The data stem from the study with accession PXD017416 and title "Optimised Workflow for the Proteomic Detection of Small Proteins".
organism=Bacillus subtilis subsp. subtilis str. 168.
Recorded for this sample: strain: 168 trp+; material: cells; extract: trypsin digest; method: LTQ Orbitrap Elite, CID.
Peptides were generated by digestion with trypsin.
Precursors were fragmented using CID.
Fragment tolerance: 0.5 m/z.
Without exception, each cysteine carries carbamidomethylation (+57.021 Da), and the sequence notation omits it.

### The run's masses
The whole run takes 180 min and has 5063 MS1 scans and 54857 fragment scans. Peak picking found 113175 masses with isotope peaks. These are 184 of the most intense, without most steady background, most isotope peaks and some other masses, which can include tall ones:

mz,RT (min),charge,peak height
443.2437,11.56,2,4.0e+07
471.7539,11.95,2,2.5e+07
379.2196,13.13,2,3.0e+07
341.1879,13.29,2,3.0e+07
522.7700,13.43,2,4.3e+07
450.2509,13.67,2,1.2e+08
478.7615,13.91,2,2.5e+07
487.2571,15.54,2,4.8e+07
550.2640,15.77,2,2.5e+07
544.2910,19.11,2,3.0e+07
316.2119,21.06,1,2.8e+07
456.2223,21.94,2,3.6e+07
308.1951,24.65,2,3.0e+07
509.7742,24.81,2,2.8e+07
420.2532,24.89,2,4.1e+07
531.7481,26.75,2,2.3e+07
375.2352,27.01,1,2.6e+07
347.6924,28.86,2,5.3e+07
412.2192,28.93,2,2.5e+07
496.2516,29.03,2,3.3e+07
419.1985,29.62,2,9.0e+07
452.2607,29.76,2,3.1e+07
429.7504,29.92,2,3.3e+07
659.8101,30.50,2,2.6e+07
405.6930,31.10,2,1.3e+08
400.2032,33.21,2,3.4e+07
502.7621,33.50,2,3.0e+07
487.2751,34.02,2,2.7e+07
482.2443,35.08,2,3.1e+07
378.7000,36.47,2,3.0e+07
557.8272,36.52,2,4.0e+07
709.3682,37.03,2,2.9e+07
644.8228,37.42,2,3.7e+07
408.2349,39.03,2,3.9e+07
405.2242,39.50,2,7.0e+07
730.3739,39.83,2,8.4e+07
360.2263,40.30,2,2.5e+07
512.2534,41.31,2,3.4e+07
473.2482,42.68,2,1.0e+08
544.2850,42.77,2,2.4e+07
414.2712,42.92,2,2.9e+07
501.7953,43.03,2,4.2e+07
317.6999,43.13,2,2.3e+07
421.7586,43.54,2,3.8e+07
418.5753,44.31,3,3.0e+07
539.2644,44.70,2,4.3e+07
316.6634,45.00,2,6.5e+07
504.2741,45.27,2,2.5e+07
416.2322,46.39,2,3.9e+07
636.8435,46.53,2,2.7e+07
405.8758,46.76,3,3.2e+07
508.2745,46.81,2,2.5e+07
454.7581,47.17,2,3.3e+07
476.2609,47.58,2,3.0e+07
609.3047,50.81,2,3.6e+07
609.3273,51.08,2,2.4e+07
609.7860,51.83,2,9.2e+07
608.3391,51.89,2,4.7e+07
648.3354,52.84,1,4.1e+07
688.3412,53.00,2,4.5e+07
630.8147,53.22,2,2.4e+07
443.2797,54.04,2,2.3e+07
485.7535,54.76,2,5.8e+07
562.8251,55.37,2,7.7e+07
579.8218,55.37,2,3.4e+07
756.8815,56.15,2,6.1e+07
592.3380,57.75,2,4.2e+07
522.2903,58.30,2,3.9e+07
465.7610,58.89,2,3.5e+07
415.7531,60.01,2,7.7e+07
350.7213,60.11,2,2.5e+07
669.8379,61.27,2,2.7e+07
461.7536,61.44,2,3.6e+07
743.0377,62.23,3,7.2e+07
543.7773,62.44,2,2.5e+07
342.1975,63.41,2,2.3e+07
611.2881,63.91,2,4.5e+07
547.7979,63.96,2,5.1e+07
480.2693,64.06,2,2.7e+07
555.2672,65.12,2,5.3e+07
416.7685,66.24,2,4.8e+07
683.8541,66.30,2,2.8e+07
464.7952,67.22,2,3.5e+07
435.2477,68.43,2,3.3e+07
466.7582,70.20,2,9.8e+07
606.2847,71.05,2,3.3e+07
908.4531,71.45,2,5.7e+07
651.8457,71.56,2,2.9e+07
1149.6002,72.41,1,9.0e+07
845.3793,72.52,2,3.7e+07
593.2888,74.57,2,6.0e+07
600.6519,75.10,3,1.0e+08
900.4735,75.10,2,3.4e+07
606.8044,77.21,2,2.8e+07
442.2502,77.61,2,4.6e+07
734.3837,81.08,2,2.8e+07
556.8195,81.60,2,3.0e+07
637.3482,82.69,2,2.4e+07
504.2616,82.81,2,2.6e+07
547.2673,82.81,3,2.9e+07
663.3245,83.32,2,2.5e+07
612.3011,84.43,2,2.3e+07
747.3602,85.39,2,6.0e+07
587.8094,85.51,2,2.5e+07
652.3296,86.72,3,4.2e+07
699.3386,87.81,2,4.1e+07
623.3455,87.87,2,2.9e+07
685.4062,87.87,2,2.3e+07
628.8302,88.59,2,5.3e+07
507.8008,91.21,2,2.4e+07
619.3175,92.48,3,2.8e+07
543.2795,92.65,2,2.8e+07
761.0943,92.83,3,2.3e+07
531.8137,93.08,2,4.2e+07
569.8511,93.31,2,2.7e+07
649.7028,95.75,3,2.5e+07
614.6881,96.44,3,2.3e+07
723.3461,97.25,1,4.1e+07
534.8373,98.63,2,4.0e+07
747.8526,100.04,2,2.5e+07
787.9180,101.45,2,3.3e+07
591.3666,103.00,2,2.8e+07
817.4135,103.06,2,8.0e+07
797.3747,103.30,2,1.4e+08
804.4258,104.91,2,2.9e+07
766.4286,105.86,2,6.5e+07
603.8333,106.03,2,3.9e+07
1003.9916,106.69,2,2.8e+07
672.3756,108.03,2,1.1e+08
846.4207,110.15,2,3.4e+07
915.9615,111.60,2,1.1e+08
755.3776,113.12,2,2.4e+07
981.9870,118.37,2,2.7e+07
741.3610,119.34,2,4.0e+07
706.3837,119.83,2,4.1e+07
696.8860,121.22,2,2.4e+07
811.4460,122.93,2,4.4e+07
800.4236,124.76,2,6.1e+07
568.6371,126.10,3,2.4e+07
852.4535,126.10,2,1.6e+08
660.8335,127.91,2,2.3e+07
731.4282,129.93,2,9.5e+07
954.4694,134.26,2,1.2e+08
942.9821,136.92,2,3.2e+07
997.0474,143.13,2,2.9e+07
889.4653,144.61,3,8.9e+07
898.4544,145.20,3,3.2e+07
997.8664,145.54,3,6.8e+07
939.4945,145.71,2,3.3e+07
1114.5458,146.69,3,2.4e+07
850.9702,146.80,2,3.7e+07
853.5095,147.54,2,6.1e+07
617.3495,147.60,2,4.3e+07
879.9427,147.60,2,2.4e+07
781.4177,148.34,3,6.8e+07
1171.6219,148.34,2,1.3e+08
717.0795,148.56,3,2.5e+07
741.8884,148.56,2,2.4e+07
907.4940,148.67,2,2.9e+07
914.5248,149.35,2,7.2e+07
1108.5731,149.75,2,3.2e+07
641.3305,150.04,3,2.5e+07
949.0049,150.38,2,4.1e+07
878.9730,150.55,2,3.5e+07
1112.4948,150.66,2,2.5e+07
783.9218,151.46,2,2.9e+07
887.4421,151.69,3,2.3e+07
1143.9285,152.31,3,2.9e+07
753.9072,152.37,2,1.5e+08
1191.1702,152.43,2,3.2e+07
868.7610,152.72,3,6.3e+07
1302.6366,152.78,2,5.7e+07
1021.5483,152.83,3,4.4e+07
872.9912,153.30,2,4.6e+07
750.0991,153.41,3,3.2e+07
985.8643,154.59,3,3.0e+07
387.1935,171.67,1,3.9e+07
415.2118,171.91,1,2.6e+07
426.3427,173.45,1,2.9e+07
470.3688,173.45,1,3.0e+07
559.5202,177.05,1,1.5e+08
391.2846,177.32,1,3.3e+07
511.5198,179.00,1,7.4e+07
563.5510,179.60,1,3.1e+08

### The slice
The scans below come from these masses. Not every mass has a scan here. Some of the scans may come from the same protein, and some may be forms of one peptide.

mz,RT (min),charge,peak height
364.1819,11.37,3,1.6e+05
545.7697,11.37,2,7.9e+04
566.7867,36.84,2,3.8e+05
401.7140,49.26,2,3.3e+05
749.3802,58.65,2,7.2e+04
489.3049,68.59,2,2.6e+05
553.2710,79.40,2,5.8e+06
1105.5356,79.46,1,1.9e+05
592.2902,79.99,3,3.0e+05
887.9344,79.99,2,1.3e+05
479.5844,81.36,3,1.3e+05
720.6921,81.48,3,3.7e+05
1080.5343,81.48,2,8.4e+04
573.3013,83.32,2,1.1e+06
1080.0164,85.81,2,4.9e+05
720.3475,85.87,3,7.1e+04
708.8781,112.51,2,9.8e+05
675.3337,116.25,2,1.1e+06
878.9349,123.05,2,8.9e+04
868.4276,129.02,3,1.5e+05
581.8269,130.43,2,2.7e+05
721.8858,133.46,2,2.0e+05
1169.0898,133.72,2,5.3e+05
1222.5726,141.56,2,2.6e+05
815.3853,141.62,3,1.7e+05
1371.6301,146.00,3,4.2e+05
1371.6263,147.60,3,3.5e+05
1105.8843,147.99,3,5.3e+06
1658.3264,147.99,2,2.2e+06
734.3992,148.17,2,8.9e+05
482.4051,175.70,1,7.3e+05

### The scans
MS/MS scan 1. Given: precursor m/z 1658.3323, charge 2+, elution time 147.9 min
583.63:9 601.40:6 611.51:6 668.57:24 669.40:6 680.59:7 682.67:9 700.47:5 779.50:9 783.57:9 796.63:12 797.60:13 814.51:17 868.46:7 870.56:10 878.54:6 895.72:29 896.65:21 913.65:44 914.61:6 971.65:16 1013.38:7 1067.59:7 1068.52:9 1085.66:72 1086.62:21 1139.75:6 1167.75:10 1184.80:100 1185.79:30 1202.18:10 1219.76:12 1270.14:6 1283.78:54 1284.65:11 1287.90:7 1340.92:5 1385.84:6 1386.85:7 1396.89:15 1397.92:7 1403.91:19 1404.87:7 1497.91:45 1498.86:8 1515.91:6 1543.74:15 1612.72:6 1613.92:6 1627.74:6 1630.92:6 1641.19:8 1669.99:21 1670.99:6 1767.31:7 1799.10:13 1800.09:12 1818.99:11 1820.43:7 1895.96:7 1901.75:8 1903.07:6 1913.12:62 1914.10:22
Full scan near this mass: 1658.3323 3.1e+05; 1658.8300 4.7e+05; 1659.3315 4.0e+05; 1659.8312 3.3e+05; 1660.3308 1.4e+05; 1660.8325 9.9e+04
Suggested sequence: TETGLVVNVPFFVNEGDTLVVNTSDGSYVSR
Certainty: 0.90
Other candidates: -
Protein: Elongation factor P (efp, P49778)
Marked peaks:
601.40 → b6
611.51 → y5
668.57 → y6
669.40 → y6 iso1
682.67 → b7-H2O
700.47 → b7
783.57 → y7
796.63 → b8-H2O
797.60 → b8-NH3
814.51 → b8
870.56 → y8
895.72 → b9-H2O
913.65 → b9
914.61 → b9 iso1
971.65 → y9
1067.59 → y10-H2O
1085.66 → y10
1086.62 → y10 iso1
1139.75 → b11-H2O
1167.75 → y11-NH3
1184.80 → y11
1185.79 → y11 iso1
1202.18 → y22^2
1283.78 → y12
1284.65 → y12 iso1
1287.90 → b12-NH3
1385.84 → b13-H2O
1386.85 → b13-NH3
1396.89 → y13
1397.92 → y13 iso1
1403.91 → b13
1404.87 → b13 iso1
1497.91 → y14
1498.86 → y14 iso1
1543.74 → y29^2
1669.99 → y16
1670.99 → y16 iso1
1799.10 → y17
1800.09 → y17 iso1
1818.99 → b17
1895.96 → y18-NH3
1903.07 → b18-NH3
1913.12 → y18
1914.10 → y18 iso1

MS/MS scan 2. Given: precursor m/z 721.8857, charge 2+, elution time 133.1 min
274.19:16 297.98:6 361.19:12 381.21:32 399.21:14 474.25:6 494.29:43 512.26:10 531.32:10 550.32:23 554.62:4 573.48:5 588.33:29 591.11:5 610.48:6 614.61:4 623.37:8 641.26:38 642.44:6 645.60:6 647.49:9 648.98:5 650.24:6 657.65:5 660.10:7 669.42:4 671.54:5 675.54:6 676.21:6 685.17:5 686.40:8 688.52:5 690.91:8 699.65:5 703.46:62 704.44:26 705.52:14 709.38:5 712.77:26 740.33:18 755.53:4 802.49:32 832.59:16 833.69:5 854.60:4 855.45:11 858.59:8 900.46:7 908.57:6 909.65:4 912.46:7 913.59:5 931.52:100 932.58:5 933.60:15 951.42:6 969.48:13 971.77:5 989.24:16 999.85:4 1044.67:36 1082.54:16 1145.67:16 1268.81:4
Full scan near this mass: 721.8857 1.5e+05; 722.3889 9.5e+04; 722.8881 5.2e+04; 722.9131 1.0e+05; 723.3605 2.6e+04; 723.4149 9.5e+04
Suggested sequence: unassigned

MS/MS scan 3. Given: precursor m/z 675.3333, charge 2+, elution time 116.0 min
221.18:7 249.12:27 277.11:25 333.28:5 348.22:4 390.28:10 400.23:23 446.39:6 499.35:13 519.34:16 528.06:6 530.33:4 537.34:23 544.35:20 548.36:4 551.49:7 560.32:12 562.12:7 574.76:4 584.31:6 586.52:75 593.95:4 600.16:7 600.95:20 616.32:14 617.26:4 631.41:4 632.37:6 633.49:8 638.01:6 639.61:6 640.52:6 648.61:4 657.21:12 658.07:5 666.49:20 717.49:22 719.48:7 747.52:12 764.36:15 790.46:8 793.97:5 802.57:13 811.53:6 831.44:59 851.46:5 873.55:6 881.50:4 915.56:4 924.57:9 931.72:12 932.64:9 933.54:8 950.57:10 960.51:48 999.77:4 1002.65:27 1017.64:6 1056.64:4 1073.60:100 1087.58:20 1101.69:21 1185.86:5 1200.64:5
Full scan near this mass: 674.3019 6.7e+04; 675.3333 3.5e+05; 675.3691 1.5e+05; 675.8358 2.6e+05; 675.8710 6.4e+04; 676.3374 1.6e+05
Suggested sequence: YLLENMSVHIM
Certainty: 0.99
Other candidates: -
Protein: Elongation factor P (efp, P49778)
Marked peaks:
249.12 → a2
277.11 → b2
390.28 → b3
400.23 → y3
499.35 → y4
519.34 → b4
537.34 → y9^2
544.35 → b9^2
586.52 → y5
593.95 → y10^2
600.95 → b10^2
616.32 → b5-NH3
617.26 → b5-NH3 iso1
633.49 → b5
666.49 → precursor-H2O^2
717.49 → y6
764.36 → b6
831.44 → y7
851.46 → b7
950.57 → b8
960.51 → y8
1073.60 → y9
1087.58 → b9
1200.64 → b10

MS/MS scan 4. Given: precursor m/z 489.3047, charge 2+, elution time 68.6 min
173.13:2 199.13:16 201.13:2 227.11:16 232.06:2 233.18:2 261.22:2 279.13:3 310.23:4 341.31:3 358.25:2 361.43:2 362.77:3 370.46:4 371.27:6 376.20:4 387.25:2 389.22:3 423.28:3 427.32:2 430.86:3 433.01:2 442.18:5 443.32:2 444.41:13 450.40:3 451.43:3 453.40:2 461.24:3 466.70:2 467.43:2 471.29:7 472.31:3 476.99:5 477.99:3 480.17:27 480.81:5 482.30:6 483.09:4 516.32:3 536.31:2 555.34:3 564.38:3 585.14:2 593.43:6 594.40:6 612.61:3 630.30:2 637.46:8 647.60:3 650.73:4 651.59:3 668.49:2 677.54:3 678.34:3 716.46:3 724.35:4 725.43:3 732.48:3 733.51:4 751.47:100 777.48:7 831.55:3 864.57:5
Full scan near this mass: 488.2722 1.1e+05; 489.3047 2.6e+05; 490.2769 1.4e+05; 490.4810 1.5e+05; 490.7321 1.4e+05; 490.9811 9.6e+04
Suggested sequence: LINTILYK
Certainty: 0.99
Other candidates: -
Protein: Uncharacterized protein YbfF (ybfF, O31446)
Marked peaks:
199.13 → a2
227.11 → b2
310.23 → y2
341.31 → b3
423.28 → y3
480.17 → precursor-H2O^2
536.31 → y4
555.34 → b5
637.46 → y5
668.49 → b6
733.51 → y6-H2O
751.47 → y6
831.55 → b7
864.57 → y7

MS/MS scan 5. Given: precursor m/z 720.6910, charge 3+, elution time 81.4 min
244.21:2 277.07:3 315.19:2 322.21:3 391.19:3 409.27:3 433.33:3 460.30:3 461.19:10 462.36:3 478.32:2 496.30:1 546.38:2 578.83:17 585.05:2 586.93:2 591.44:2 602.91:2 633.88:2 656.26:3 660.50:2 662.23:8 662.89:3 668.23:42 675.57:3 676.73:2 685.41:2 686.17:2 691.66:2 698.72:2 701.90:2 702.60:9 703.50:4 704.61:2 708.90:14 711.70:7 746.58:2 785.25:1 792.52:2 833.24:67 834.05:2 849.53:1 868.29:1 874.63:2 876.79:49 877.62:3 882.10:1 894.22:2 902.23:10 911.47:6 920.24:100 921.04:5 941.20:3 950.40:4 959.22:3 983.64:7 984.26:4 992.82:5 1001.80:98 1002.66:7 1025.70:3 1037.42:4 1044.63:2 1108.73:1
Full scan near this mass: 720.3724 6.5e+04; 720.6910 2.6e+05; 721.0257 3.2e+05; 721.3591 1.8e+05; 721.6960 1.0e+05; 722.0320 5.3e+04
Suggested sequence: SAYSSPEYAAVLESNPHIPK
Certainty: 0.99
Other candidates: -
Protein: UPF0302 protein YpiB (ypiB, P54390)
Marked peaks:
244.21 → y2
322.21 → b3
391.19 → b4-H2O
409.27 → b4
461.19 → y8^2
578.83 → y16-H2O^3
591.44 → y5
602.91 → y11^2
668.23 → y18^3
833.24 → y15^2
876.79 → y16^2
902.23 → b17^2
920.24 → y17^2
959.22 → b18^2
1001.80 → y18^2

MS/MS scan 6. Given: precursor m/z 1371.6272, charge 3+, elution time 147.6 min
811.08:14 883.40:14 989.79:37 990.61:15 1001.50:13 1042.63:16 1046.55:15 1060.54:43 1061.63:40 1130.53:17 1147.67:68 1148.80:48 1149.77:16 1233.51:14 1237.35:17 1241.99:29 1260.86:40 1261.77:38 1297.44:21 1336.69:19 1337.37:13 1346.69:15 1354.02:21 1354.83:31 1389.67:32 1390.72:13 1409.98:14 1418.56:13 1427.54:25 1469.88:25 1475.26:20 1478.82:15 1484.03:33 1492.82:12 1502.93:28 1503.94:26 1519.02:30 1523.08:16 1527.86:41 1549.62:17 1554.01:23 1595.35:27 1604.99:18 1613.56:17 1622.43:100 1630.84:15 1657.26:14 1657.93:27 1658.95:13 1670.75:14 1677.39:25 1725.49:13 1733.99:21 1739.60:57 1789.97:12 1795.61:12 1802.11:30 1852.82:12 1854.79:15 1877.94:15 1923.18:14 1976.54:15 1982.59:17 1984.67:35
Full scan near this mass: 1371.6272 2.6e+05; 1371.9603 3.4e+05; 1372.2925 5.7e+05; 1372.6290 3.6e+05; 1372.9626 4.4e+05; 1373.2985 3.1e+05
Suggested sequence: TMQYLYAN(+0.98)GDQHVFMDTSSYEQLELSATQIEEELK
Certainty: 0.75
Other candidates: TMQYLYANGDQ(+0.98)HVFMDTSSYEQLELSATQIEEELK, probability 0.10
Too few site-determining ions to place the modification firmly.
Protein: Elongation factor P (efp, P49778)
Marked peaks, assuming the first:
989.79 → y8
990.61 → y8 iso1
1042.63 → y9-H2O
1060.54 → y9
1130.53 → a10 or y10-NH3
1147.67 → y10
1148.80 → y10 iso1
1241.99 → b21^2
1260.86 → y11
1261.77 → y11 iso1
1389.67 → y12
1390.72 → y12 iso1
1427.54 → b24^2
1484.03 → b25^2
1502.93 → y13
1503.94 → y13 iso1
1554.01 → b27-H2O^2
1630.84 → y14
1657.26 → y29^2
1677.39 → b29^2
1733.99 → b30^2
1795.61 → y31^2
1923.18 → y16

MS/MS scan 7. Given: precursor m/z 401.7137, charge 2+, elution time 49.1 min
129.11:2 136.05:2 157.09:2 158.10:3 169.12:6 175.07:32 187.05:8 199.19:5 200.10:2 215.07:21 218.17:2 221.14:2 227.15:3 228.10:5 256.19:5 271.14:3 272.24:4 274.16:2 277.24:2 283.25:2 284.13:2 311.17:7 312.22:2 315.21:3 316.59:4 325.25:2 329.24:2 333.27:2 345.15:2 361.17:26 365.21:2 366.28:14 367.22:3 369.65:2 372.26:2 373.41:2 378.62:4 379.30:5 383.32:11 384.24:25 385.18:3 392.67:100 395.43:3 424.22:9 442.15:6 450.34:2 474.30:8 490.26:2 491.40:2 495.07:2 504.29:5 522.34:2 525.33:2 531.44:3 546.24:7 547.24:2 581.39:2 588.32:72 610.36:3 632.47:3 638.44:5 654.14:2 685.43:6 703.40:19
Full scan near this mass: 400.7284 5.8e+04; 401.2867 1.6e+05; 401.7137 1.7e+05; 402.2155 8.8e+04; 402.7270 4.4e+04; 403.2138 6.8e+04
Suggested sequence: VDGGIWR
Certainty: 0.99
Other candidates: -
Protein: Elongation factor P (efp, P49778)
Marked peaks:
158.10 → y1-NH3
175.07 → y1
187.05 → a2
215.07 → b2
272.24 → b3
311.17 → b4-H2O
329.24 → b4
361.17 → y2
392.67 → precursor-H2O^2
424.22 → b5-H2O
442.15 → b5
474.30 → y3
588.32 → y5
610.36 → b6-H2O
703.40 → y6

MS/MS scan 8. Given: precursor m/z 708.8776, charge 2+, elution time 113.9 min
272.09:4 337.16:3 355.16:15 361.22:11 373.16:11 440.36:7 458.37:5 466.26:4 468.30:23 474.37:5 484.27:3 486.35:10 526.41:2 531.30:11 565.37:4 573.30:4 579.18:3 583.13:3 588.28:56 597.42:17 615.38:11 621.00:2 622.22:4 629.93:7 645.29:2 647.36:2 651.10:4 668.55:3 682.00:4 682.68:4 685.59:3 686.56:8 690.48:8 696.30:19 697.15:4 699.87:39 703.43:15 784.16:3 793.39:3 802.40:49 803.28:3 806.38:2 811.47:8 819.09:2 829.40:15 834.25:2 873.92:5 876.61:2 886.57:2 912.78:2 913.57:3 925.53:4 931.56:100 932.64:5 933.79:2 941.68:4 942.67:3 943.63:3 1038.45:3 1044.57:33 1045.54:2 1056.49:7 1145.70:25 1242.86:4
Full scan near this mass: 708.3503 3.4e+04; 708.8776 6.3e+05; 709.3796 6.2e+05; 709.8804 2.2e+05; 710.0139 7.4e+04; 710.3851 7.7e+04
Against scan 7, this peptide measures about 614.33 Da heavier. Shared peaks include that scan's y2, y3, y5 and y6. Shifted by that mass: scan 7's b2 to 829.40 (b8 here), b3 to 886.57 (b9 here), b4 to 943.63 (b10 here), b5 to 1056.49 (b11 here).
Suggested sequence: TGLTIEVDGGIWR
Certainty: 0.99
Other candidates: -
Protein: Elongation factor P (efp, P49778)
Marked peaks:
272.09 → b3
355.16 → b4-H2O
361.22 → y2
373.16 → b4
458.37 → a5
466.26 → y8^2
468.30 → b5-H2O
474.37 → y3
486.35 → b5
531.30 → y4
588.28 → y5
597.42 → b6-H2O
615.38 → b6
629.93 → y11^2
696.30 → b7-H2O
697.15 → b7-H2O iso1
699.87 → precursor-H2O^2
703.43 → y6
802.40 → y7
803.28 → y7 iso1
811.47 → b8-H2O
829.40 → b8
886.57 → b9
913.57 → y8-H2O
925.53 → b10-H2O
931.56 → y8
932.64 → y8 iso1
943.63 → b10
1038.45 → b11-H2O
1044.57 → y9
1045.54 → y9 iso1
1056.49 → b11
1145.70 → y10

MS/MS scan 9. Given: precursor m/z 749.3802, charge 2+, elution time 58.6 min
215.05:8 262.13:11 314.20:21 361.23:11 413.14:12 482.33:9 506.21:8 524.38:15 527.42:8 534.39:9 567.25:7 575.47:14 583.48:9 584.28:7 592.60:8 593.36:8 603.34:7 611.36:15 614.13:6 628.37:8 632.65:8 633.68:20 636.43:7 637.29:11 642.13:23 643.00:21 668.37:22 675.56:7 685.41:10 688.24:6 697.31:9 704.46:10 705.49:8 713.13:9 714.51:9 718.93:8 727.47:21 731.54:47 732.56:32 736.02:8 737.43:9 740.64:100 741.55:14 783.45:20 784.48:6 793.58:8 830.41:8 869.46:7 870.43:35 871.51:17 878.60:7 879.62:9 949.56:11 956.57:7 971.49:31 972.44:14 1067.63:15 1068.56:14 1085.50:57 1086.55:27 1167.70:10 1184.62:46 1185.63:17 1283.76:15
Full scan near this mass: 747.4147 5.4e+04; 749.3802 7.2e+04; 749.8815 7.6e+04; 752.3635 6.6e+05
Relative to scan 1, the neutral mass is about 1817.90 Da lighter. The peaks in common include that scan's y6, y7, y8, y9, y10, y11 and y12.
Suggested sequence: TLVVNTSDGSYVSR
Certainty: 0.99
Other candidates: -
Protein: Elongation factor P (efp, P49778)
Marked peaks:
215.05 → b2
262.13 → y2
314.20 → b3
361.23 → y3
506.21 → y4-H2O
524.38 → y4
527.42 → b5
534.39 → y10-H2O^2
611.36 → y5 or b6-NH3
628.37 → b6
668.37 → y6
740.64 → precursor-H2O^2
783.45 → y7
784.48 → y7 iso1
830.41 → b8
869.46 → b9-H2O
870.43 → y8
871.51 → y8 iso1
956.57 → b10-H2O
971.49 → y9
972.44 → y9 iso1
1085.50 → y10
1086.55 → y10 iso1
1184.62 → y11
1185.63 → y11 iso1
1283.76 → y12

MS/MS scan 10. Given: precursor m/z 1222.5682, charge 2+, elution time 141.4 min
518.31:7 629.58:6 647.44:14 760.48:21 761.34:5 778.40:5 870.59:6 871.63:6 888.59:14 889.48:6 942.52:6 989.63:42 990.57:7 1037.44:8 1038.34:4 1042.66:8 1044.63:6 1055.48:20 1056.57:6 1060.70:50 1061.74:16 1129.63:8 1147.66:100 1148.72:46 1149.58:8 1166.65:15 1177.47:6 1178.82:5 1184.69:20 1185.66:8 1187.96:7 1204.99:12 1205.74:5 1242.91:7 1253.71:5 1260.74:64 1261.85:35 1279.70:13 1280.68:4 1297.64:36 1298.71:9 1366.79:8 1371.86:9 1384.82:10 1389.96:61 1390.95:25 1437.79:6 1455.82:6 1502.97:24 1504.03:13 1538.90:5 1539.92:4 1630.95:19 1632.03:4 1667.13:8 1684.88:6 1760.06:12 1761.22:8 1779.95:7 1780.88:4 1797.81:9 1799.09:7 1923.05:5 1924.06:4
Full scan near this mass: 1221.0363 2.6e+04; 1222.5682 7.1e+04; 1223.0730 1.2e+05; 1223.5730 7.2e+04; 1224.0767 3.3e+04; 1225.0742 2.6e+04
Suggested sequence: MDTSSYEQLELSATQIEEELK
Certainty: 0.99
Other candidates: -
Protein: Elongation factor P (efp, P49778)
Marked peaks:
518.31 → y4
647.44 → y5
760.48 → y6
761.34 → y6 iso1
870.59 → y7-H2O
888.59 → y7
889.48 → y7 iso1
942.52 → b8
989.63 → y8
990.57 → y8 iso1
1037.44 → b9-H2O
1038.34 → b9-H2O iso1
1042.66 → y9-H2O
1055.48 → b9
1056.57 → b9 iso1
1060.70 → y9
1061.74 → y9 iso1
1129.63 → y10-H2O
1147.66 → y10
1148.72 → y10 iso1
1166.65 → b10-H2O
1184.69 → b10
1185.66 → b10 iso1
1242.91 → y11-H2O
1260.74 → y11
1261.85 → y11 iso1
1279.70 → b11-H2O
1297.64 → b11
1298.71 → b11 iso1
1366.79 → b12-H2O
1371.86 → y12-H2O
1384.82 → b12
1389.96 → y12
1390.95 → y12 iso1
1437.79 → b13-H2O
1455.82 → b13
1502.97 → y13
1504.03 → y13 iso1
1538.90 → b14-H2O
1539.92 → b14-H2O iso1
1630.95 → y14
1632.03 → y14 iso1
1684.88 → b15
1760.06 → y15
1761.22 → y15 iso1
1779.95 → b16-H2O
1797.81 → b16
1923.05 → y16
1924.06 → y16 iso1

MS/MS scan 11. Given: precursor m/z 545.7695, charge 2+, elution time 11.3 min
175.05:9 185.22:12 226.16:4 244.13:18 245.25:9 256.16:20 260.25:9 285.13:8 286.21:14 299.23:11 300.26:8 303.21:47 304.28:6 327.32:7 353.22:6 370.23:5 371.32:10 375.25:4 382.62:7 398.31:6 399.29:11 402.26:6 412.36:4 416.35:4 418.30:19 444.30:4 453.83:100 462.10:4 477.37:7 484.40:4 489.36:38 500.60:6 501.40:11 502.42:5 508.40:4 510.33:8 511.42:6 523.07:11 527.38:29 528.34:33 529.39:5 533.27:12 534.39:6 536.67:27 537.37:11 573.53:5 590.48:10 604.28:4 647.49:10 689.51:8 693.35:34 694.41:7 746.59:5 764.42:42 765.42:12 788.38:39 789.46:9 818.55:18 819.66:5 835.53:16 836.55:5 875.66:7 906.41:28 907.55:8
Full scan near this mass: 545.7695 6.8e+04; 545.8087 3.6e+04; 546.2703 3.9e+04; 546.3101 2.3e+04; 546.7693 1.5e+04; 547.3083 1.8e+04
Suggested sequence: IAAAACDDKR
Certainty: 0.99
Other candidates: -
Protein: Ribosomal silencing factor RsfS (rsfS, P54457)
Marked peaks:
175.05 → y1
185.22 → b2
256.16 → b3
286.21 → y2-NH3
299.23 → a4
303.21 → y2
327.32 → b4
398.31 → b5
418.30 → y3
453.83 → y8^2
489.36 → y9^2
533.27 → y4
534.39 → y4 iso1
536.67 → precursor-H2O^2
693.35 → y5
694.41 → y5 iso1
764.42 → y6
765.42 → y6 iso1
788.38 → b8
789.46 → b8 iso1
835.53 → y7
836.55 → y7 iso1
906.41 → y8
907.55 → y8 iso1

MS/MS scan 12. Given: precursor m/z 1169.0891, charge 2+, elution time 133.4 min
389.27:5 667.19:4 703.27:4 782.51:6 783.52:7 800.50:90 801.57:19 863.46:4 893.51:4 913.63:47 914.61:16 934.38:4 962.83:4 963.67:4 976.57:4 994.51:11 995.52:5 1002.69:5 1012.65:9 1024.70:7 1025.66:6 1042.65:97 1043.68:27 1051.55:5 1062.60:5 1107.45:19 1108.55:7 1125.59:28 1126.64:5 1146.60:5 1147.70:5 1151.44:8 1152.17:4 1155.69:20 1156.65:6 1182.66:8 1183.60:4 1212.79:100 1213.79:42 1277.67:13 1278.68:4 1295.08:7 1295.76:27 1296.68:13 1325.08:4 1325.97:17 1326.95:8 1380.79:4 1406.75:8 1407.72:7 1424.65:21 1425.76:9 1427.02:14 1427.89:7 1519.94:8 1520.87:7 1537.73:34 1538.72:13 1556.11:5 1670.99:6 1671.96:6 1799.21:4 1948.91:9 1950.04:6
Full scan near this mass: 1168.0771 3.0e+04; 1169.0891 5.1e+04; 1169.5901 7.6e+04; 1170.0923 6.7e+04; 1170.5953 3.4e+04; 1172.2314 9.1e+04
Suggested sequence: IMMYQDETLGIELPNTVELK
Certainty: 0.99
Other candidates: -
Protein: Elongation factor P (efp, P49778)
Marked peaks:
389.27 → y3
667.19 → b5
783.52 → y7-NH3
800.50 → y7
801.57 → y7 iso1
893.51 → b7-H2O
913.63 → y8
914.61 → y8 iso1
994.51 → b8-H2O
1012.65 → b8
1024.70 → y9-H2O
1042.65 → y9
1043.68 → y9 iso1
1107.45 → b9-H2O
1125.59 → b9
1126.64 → b9 iso1
1155.69 → y10
1156.65 → y10 iso1
1182.66 → b10
1183.60 → b10 iso1
1212.79 → y11
1213.79 → y11 iso1
1277.67 → b11-H2O
1295.76 → b11
1296.68 → b11 iso1
1325.97 → y12
1326.95 → y12 iso1
1406.75 → b12-H2O
1424.65 → b12
1425.76 → b12 iso1
1427.02 → y13
1427.89 → y13 iso1
1519.94 → b13-H2O
1537.73 → b13
1538.72 → b13 iso1
1556.11 → y14
1670.99 → y15
1671.96 → y15 iso1
1799.21 → y16
1948.91 → b17
1950.04 → b17 iso1

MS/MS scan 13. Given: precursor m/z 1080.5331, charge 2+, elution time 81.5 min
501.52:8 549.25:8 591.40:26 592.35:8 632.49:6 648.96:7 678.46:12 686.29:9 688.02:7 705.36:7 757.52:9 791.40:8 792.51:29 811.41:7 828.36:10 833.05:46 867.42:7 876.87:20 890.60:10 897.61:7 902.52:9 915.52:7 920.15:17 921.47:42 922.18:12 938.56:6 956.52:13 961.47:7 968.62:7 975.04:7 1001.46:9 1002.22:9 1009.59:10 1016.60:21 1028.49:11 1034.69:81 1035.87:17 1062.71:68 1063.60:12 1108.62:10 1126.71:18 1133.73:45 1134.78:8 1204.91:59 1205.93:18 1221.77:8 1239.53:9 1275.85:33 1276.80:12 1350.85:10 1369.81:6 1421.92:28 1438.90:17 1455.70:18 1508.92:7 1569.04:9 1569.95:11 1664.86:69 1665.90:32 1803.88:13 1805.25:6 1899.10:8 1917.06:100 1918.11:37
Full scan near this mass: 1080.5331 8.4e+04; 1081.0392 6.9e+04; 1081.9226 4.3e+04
The same neutral mass as scan 5, at another charge and at about the same time. Recurring here: scan 5's b17^2, y5, y15^2, y16^2, y17^2 and y18^2.
Suggested sequence: SAYSSPEYAAVLESNPHIPK
Certainty: 0.99
Other candidates: -
Protein: UPF0302 protein YpiB (ypiB, P54390)
Marked peaks:
591.40 → y5
592.35 → y5 iso1
792.51 → y7
833.05 → y15^2
867.42 → b8-H2O
876.87 → y16^2
902.52 → b17^2
920.15 → y17^2
921.47 → y8
938.56 → b9-H2O
956.52 → b9
1001.46 → y18^2
1009.59 → b10-H2O
1016.60 → y9-H2O
1034.69 → y9
1035.87 → y9 iso1
1108.62 → b11-H2O
1126.71 → b11
1133.73 → y10
1134.78 → y10 iso1
1204.91 → y11
1205.93 → y11 iso1
1221.77 → b12-H2O
1275.85 → y12
1276.80 → y12 iso1
1421.92 → y13-NH3
1438.90 → y13
1455.70 → b14
1569.95 → b15
1664.86 → y15
1665.90 → y15 iso1
1803.88 → b17
1899.10 → b18-H2O
1917.06 → b18
1918.11 → b18 iso1

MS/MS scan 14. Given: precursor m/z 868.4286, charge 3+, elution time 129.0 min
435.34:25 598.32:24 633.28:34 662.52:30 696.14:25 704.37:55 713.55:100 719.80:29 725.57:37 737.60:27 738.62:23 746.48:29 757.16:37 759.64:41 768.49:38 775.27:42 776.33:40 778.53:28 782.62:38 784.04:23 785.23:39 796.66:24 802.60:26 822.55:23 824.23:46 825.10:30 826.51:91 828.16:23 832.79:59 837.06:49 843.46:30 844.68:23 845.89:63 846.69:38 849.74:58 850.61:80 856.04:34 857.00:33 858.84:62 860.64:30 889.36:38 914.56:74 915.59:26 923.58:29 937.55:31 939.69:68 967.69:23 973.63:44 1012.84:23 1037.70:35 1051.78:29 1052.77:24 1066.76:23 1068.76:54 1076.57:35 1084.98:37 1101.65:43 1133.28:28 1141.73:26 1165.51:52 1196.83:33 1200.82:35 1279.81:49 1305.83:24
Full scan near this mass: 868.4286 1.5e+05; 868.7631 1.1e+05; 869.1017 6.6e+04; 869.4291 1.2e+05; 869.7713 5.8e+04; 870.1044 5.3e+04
Suggested sequence: NIAHDINQMQNQQEIIDYLFR
Certainty: 0.99
Other candidates: -
Protein: Uncharacterized protein YbfF (ybfF, O31446)
Marked peaks:
435.34 → y3
598.32 → y4
704.37 → b12^2
713.55 → y5
768.49 → b13^2
778.53 → b7
784.04 → y12^2
826.51 → y6
849.74 → y13^2
939.69 → y7
1037.70 → b9
1051.78 → y8-NH3
1052.77 → y8-NH3 iso1
1068.76 → y8
1084.98 → y17^2 or b18^2
1141.73 → b19^2
1196.83 → y9
1279.81 → b11

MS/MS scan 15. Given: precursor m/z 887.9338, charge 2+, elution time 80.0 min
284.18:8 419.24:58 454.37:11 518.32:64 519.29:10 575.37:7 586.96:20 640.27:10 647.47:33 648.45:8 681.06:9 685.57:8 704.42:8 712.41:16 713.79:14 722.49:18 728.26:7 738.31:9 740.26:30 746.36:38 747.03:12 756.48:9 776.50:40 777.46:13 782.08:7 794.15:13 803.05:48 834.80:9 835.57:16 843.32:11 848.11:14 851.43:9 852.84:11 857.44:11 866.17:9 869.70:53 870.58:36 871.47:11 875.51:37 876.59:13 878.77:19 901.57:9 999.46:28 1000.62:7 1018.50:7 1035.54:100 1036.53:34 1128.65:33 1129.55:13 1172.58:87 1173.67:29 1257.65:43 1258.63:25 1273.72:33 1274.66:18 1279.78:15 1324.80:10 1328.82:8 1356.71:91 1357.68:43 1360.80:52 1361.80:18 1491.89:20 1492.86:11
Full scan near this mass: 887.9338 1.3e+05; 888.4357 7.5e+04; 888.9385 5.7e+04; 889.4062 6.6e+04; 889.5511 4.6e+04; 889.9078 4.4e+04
Suggested sequence: GIIMSTHCVEEVPFR
Certainty: 0.99
Other candidates: -
Protein: UPF0302 protein YpiB (ypiB, P54390)
Marked peaks:
284.18 → b3
419.24 → y3
518.32 → y4
519.29 → y4 iso1
575.37 → a6
586.96 → y9^2
647.47 → y5
648.45 → y5 iso1
681.06 → y11^2
712.41 → a7
722.49 → b7-H2O
746.36 → y12^2
776.50 → y6
777.46 → y6 iso1
794.15 → y13-H2O^2
803.05 → y13^2
857.44 → y7-H2O
875.51 → y7
876.59 → y7 iso1
999.46 → b9
1000.62 → b9 iso1
1018.50 → y8-NH3
1035.54 → y8
1036.53 → y8 iso1
1128.65 → b10
1129.55 → b10 iso1
1172.58 → y9
1173.67 → y9 iso1
1257.65 → b11
1258.63 → b11 iso1
1273.72 → y10
1274.66 → y10 iso1
1328.82 → a12
1356.71 → b12
1357.68 → b12 iso1
1360.80 → y11
1361.80 → y11 iso1
1491.89 → y12
1492.86 → y12 iso1

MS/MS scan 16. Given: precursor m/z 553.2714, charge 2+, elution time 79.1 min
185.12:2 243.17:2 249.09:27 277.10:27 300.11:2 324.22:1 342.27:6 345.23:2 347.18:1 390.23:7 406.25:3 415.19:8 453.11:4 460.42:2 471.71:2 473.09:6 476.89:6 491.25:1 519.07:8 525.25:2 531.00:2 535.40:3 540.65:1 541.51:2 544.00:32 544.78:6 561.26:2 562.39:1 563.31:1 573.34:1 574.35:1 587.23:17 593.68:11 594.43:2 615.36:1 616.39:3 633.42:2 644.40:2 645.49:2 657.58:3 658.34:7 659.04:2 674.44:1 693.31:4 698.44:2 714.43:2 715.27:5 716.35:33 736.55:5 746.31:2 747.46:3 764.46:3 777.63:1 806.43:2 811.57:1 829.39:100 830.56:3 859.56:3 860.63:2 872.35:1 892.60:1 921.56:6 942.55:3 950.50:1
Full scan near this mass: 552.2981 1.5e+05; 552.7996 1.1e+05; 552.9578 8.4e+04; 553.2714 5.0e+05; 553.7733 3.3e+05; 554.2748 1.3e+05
Against scan 3, this peptide measures about 244.12 Da lighter. Recurring here: that scan's b2, b3, b4, b5 and b6. Moved by the same mass: that scan's y5 to 342.27 (y3 here), y6 to 473.09 (y4 here), y7 to 587.23 (y5 here), y8 to 716.35 (y6 here), y9 to 829.39 (y7 here).
Suggested sequence: YLLENMSVH
Certainty: 0.99
Other candidates: -
Protein: Elongation factor P (efp, P49778)
Marked peaks:
249.09 → a2
277.10 → b2
342.27 → y3
390.23 → b3
415.19 → y7^2
471.71 → y8^2
473.09 → y4
519.07 → b4
544.00 → precursor-H2O^2
587.23 → y5
616.39 → b5-NH3
633.42 → b5
716.35 → y6
747.46 → b6-NH3
764.46 → b6
829.39 → y7
830.56 → y7 iso1
942.55 → y8

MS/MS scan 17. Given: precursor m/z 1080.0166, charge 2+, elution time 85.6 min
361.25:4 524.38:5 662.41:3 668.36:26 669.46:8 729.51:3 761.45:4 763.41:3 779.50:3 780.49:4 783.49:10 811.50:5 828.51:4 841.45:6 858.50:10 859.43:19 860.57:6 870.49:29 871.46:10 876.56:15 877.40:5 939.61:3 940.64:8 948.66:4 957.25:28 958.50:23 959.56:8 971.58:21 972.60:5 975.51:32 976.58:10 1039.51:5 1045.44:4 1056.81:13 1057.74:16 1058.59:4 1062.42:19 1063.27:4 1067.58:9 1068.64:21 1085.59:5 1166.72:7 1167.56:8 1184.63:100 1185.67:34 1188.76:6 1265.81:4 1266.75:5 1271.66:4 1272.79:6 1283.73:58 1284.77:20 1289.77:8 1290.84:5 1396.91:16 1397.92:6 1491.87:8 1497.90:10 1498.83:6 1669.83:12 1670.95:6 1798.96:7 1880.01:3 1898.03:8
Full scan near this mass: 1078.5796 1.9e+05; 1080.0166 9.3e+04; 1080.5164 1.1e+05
Relative to scan 9, this peptide measures about 661.27 Da heavier. The peaks in common include that scan's y4, y6, y7, y8, y9, y10, y11 and y12. Moved by the same mass: that scan's b2 to 876.56 (b8 here), b3 to 975.51 (b9 here), b5 to 1188.76 (b11 here), b6 to 1289.77 (b12 here), b8 to 1491.87 (b14 here).
Suggested sequence: FVNEGDTLVVNTSDGSYVSR
Certainty: 0.99
Other candidates: -
Protein: Elongation factor P (efp, P49778)
Marked peaks:
524.38 → y4
662.41 → b6
668.36 → y6
669.46 → y6 iso1
763.41 → b7
783.49 → y7
858.50 → b8-H2O
859.43 → b8-NH3
860.57 → b8-NH3 iso1
870.49 → y8
871.46 → y8 iso1
876.56 → b8
877.40 → b8 iso1
957.25 → y18^2
971.58 → y9
972.60 → y9 iso1
975.51 → b9
976.58 → b9 iso1
1057.74 → b10-NH3
1058.59 → b10-NH3 iso1
1067.58 → y10-H2O
1068.64 → y10-NH3
1085.59 → y10
1166.72 → y11-H2O
1167.56 → y11-NH3
1184.63 → y11
1185.67 → y11 iso1
1188.76 → b11
1265.81 → y12-H2O
1266.75 → y12-NH3
1271.66 → b12-H2O
1272.79 → b12-NH3
1283.73 → y12
1284.77 → y12 iso1
1289.77 → b12
1290.84 → b12 iso1
1396.91 → y13
1397.92 → y13 iso1
1491.87 → b14
1497.90 → y14
1498.83 → y14 iso1
1669.83 → y16
1670.95 → y16 iso1
1880.01 → b18-H2O
1898.03 → b18

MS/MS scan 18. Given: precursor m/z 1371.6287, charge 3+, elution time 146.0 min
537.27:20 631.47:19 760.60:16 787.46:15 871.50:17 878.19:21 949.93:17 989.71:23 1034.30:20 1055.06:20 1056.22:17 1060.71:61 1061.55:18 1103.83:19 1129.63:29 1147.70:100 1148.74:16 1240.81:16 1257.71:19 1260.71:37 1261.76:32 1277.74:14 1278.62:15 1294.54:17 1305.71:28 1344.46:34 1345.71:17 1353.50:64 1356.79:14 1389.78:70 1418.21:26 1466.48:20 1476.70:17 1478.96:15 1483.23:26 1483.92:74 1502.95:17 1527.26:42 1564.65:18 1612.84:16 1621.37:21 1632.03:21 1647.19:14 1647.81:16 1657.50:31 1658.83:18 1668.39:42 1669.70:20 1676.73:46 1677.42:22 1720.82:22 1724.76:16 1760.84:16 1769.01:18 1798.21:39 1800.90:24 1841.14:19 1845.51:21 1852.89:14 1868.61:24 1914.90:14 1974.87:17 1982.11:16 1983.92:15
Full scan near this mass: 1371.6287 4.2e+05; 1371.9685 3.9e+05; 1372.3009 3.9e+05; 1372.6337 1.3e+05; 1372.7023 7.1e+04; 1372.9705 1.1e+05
Suggested sequence: TMQYLYAN(+0.98)GDQHVFMDTSSYEQLELSATQIEEELK
Certainty: 0.40
Other candidates: TMQYLYANGDQHVFMDTSSYEQ(+0.98)LELSATQIEEELK, probability 0.25; TMQYLYANGDQ(+0.98)HVFMDTSSYEQLELSATQIEEELK, probability 0.15
Too few site-determining ions to place the modification firmly.
Protein: Elongation factor P (efp, P49778)
Marked peaks, assuming the first:
760.60 → y6
871.50 → b7
989.71 → y8
1060.71 → y9
1061.55 → y9 iso1
1129.63 → y10-H2O
1147.70 → y10
1148.74 → y10 iso1
1260.71 → y11
1261.76 → y11 iso1
1294.54 → y33^3
1345.71 → y23^2
1389.78 → y12
1418.21 → b24-H2O^2
1483.92 → b25^2
1502.95 → y13
1527.26 → b26^2
1564.65 → y27^2
1657.50 → y29^2
1668.39 → b29-H2O^2
1669.70 → b14
1677.42 → b29^2
1798.21 → b31^2
1800.90 → b15
1983.92 → b34^2

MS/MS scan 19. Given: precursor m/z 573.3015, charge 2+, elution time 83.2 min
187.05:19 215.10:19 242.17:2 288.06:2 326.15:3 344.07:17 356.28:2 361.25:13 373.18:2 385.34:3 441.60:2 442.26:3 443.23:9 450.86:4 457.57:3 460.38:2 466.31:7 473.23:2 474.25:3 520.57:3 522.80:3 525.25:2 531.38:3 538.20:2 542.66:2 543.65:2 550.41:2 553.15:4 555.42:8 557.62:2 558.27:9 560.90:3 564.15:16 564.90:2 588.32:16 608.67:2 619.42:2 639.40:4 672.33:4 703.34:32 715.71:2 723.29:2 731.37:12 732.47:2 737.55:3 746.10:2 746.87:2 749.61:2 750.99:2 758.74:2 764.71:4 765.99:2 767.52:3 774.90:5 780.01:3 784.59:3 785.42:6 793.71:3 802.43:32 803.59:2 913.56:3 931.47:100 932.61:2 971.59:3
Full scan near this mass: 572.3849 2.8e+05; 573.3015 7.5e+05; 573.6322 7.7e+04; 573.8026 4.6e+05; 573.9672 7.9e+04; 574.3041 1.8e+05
Compared with scan 8, this peptide measures about 271.15 Da lighter. The peaks in common include that scan's y2, y3, y4, y5, y6, y7, y8 and y8^2. Moved by the same mass: scan 8's b5 to 215.10 (b2 here), b8 to 558.27 (b5 here), b10 to 672.33 (b7 here).
Suggested sequence: TIEVDGGIWR
Certainty: 0.99
Other candidates: -
Protein: Elongation factor P (efp, P49778)
Marked peaks:
187.05 → a2
215.10 → b2
326.15 → b3-H2O
344.07 → b3 or y2-NH3
361.25 → y2
443.23 → b4
466.31 → y8^2
474.25 → y3
522.80 → y9^2
531.38 → y4
558.27 → b5
564.15 → precursor-H2O^2
588.32 → y5
672.33 → b7
703.34 → y6
767.52 → b8-H2O
802.43 → y7
803.59 → y7 iso1
931.47 → y8
932.61 → y8 iso1
971.59 → b9

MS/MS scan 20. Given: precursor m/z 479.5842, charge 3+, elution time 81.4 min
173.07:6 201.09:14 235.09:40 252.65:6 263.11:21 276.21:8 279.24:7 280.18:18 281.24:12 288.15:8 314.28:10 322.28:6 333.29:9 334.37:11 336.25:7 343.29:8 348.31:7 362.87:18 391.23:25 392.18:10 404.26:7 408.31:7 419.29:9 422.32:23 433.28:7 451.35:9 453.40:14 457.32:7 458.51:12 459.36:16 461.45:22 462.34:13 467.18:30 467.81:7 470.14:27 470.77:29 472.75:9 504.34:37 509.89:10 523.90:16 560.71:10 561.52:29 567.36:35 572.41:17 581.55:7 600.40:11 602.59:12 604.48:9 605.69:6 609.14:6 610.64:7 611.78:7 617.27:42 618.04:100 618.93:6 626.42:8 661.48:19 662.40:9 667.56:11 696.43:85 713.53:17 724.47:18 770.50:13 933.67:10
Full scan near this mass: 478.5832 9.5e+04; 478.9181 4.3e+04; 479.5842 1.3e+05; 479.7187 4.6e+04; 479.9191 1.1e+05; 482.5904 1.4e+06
Suggested sequence: NDKELLGYLDTR
Certainty: 0.99
Other candidates: -
Protein: Uncharacterized protein YbfF (ybfF, O31446)
Marked peaks:
252.65 → y4^2
276.21 → y2
334.37 → y5^2
348.31 → b6-H2O^2
362.87 → y6^2
391.23 → y3
419.29 → y7^2
458.51 → b8-H2O^2
467.18 → b8^2
504.34 → y4
523.90 → b9^2
572.41 → b10-H2O^2 or a5
581.55 → b10^2
600.40 → b5
604.48 → y10^2
667.56 → y5
713.53 → b6
724.47 → y6
770.50 → b7

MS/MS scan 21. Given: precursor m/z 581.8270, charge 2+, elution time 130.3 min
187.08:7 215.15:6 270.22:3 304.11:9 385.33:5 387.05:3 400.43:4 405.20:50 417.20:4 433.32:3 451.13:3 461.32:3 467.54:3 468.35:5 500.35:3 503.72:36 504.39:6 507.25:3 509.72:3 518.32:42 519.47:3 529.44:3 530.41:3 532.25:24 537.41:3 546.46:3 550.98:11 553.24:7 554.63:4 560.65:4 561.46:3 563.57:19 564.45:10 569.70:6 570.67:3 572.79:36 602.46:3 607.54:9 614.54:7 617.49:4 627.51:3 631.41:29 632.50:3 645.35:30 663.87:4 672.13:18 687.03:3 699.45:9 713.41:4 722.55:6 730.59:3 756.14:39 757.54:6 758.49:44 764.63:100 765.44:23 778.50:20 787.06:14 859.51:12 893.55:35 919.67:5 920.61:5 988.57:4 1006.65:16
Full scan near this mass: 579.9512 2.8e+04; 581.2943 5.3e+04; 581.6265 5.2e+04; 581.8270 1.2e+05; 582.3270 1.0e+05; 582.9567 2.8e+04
Suggested sequence: GVIDFILTER
Certainty: 0.99
Other candidates: -
Protein: Uncharacterized protein YbfF (ybfF, O31446)
Marked peaks:
270.22 → b3
304.11 → y2
385.33 → b4
405.20 → y3
500.35 → y4-H2O
503.72 → y8^2
518.32 → y4
519.47 → y4 iso1
532.25 → b5
572.79 → precursor-H2O^2
631.41 → y5
632.50 → y5 iso1
645.35 → b6
758.49 → b7
778.50 → y6
859.51 → b8
893.55 → y7
1006.65 → y8

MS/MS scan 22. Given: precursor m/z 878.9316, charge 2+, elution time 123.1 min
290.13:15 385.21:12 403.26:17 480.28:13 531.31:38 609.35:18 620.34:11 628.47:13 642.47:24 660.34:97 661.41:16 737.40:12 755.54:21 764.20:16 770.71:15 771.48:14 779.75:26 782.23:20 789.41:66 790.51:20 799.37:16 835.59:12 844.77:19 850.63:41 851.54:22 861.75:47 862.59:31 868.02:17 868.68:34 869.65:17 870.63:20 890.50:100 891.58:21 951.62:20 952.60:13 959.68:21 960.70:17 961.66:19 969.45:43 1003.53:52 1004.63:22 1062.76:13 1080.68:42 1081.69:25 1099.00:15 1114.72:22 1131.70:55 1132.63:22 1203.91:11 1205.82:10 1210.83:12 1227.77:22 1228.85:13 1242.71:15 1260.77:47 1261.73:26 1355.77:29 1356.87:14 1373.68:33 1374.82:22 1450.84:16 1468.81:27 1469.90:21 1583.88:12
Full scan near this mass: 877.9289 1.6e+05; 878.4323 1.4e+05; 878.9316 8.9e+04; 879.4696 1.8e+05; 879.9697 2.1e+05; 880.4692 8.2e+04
Suggested sequence: unassigned

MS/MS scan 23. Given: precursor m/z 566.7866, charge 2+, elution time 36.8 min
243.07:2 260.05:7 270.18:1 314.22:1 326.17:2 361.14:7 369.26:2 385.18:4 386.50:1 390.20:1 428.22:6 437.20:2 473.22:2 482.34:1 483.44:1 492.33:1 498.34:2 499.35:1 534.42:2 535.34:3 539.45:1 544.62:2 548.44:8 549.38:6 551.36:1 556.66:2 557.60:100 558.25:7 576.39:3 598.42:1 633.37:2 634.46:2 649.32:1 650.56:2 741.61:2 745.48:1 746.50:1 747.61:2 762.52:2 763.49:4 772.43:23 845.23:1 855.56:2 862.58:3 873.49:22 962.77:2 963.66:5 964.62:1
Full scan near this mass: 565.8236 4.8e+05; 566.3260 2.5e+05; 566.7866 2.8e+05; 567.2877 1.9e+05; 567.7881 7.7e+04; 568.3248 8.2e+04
Suggested sequence: MQTPVSVNEK
Certainty: 0.90
Other candidates: -
Protein: UPF0302 protein YpiB (ypiB, P54390)
Marked peaks:
260.05 → b2
361.14 → b3
428.22 → y8-H2O^2
557.60 → precursor-H2O^2
576.39 → y5
772.43 → y7
855.56 → y8-H2O
873.49 → y8

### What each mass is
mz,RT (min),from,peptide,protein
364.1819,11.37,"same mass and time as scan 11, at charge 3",IAAAACDDKR,rsfS
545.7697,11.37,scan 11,IAAAACDDKR,rsfS
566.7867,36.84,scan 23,MQTPVSVNEK,ypiB
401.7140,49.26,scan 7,VDGGIWR,efp
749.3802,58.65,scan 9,TLVVNTSDGSYVSR,efp
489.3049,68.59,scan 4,LINTILYK,ybfF
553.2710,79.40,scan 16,YLLENMSVH,efp
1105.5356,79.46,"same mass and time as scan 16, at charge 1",YLLENMSVH,efp
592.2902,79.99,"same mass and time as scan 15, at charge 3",GIIMSTHCVEEVPFR,ypiB
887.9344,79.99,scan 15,GIIMSTHCVEEVPFR,ypiB
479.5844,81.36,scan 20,NDKELLGYLDTR,ybfF
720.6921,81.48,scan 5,SAYSSPEYAAVLESNPHIPK,ypiB
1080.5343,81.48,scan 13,SAYSSPEYAAVLESNPHIPK,ypiB
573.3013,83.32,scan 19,TIEVDGGIWR,efp
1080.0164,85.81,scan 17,FVNEGDTLVVNTSDGSYVSR,efp
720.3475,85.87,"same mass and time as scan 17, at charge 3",FVNEGDTLVVNTSDGSYVSR,efp
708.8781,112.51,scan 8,TGLTIEVDGGIWR,efp
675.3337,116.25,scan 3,YLLENMSVHIM,efp
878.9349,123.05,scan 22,unassigned,-
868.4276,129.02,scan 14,NIAHDINQMQNQQEIIDYLFR,ybfF
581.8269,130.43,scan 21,GVIDFILTER,ybfF
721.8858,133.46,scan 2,unassigned,-
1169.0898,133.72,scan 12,IMMYQDETLGIELPNTVELK,efp
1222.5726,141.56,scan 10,MDTSSYEQLELSATQIEEELK,efp
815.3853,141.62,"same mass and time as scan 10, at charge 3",MDTSSYEQLELSATQIEEELK,efp
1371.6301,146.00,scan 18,TMQYLYAN(+0.98)GDQHVFMDTSSYEQLELSATQIEEELK (site uncertain),efp
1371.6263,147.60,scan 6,TMQYLYAN(+0.98)GDQHVFMDTSSYEQLELSATQIEEELK (site uncertain),efp
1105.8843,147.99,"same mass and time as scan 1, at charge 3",TETGLVVNVPFFVNEGDTLVVNTSDGSYVSR,efp
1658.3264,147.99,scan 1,TETGLVVNVPFFVNEGDTLVVNTSDGSYVSR,efp
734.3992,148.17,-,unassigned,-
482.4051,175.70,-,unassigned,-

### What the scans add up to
- Scans 1, 3, 6, 7, 8, 9, 10, 12, 16, 17, 18 and 19: 11 peptides of Elongation factor P (efp, P49778). These scans cover residues 9-21, 69-132 and 154-184 of its 185 residues.
- Scans 4, 14, 20 and 21: 4 peptides of Uncharacterized protein YbfF (ybfF, O31446). These scans cover residues 13-33, 135-142, 180-191 and 288-297 of its 303 residues.
- Scans 5, 13, 15 and 23: 3 peptides of UPF0302 protein YpiB (ypiB, P54390). These scans cover residues 1-10, 57-71 and 105-124 of its 179 residues.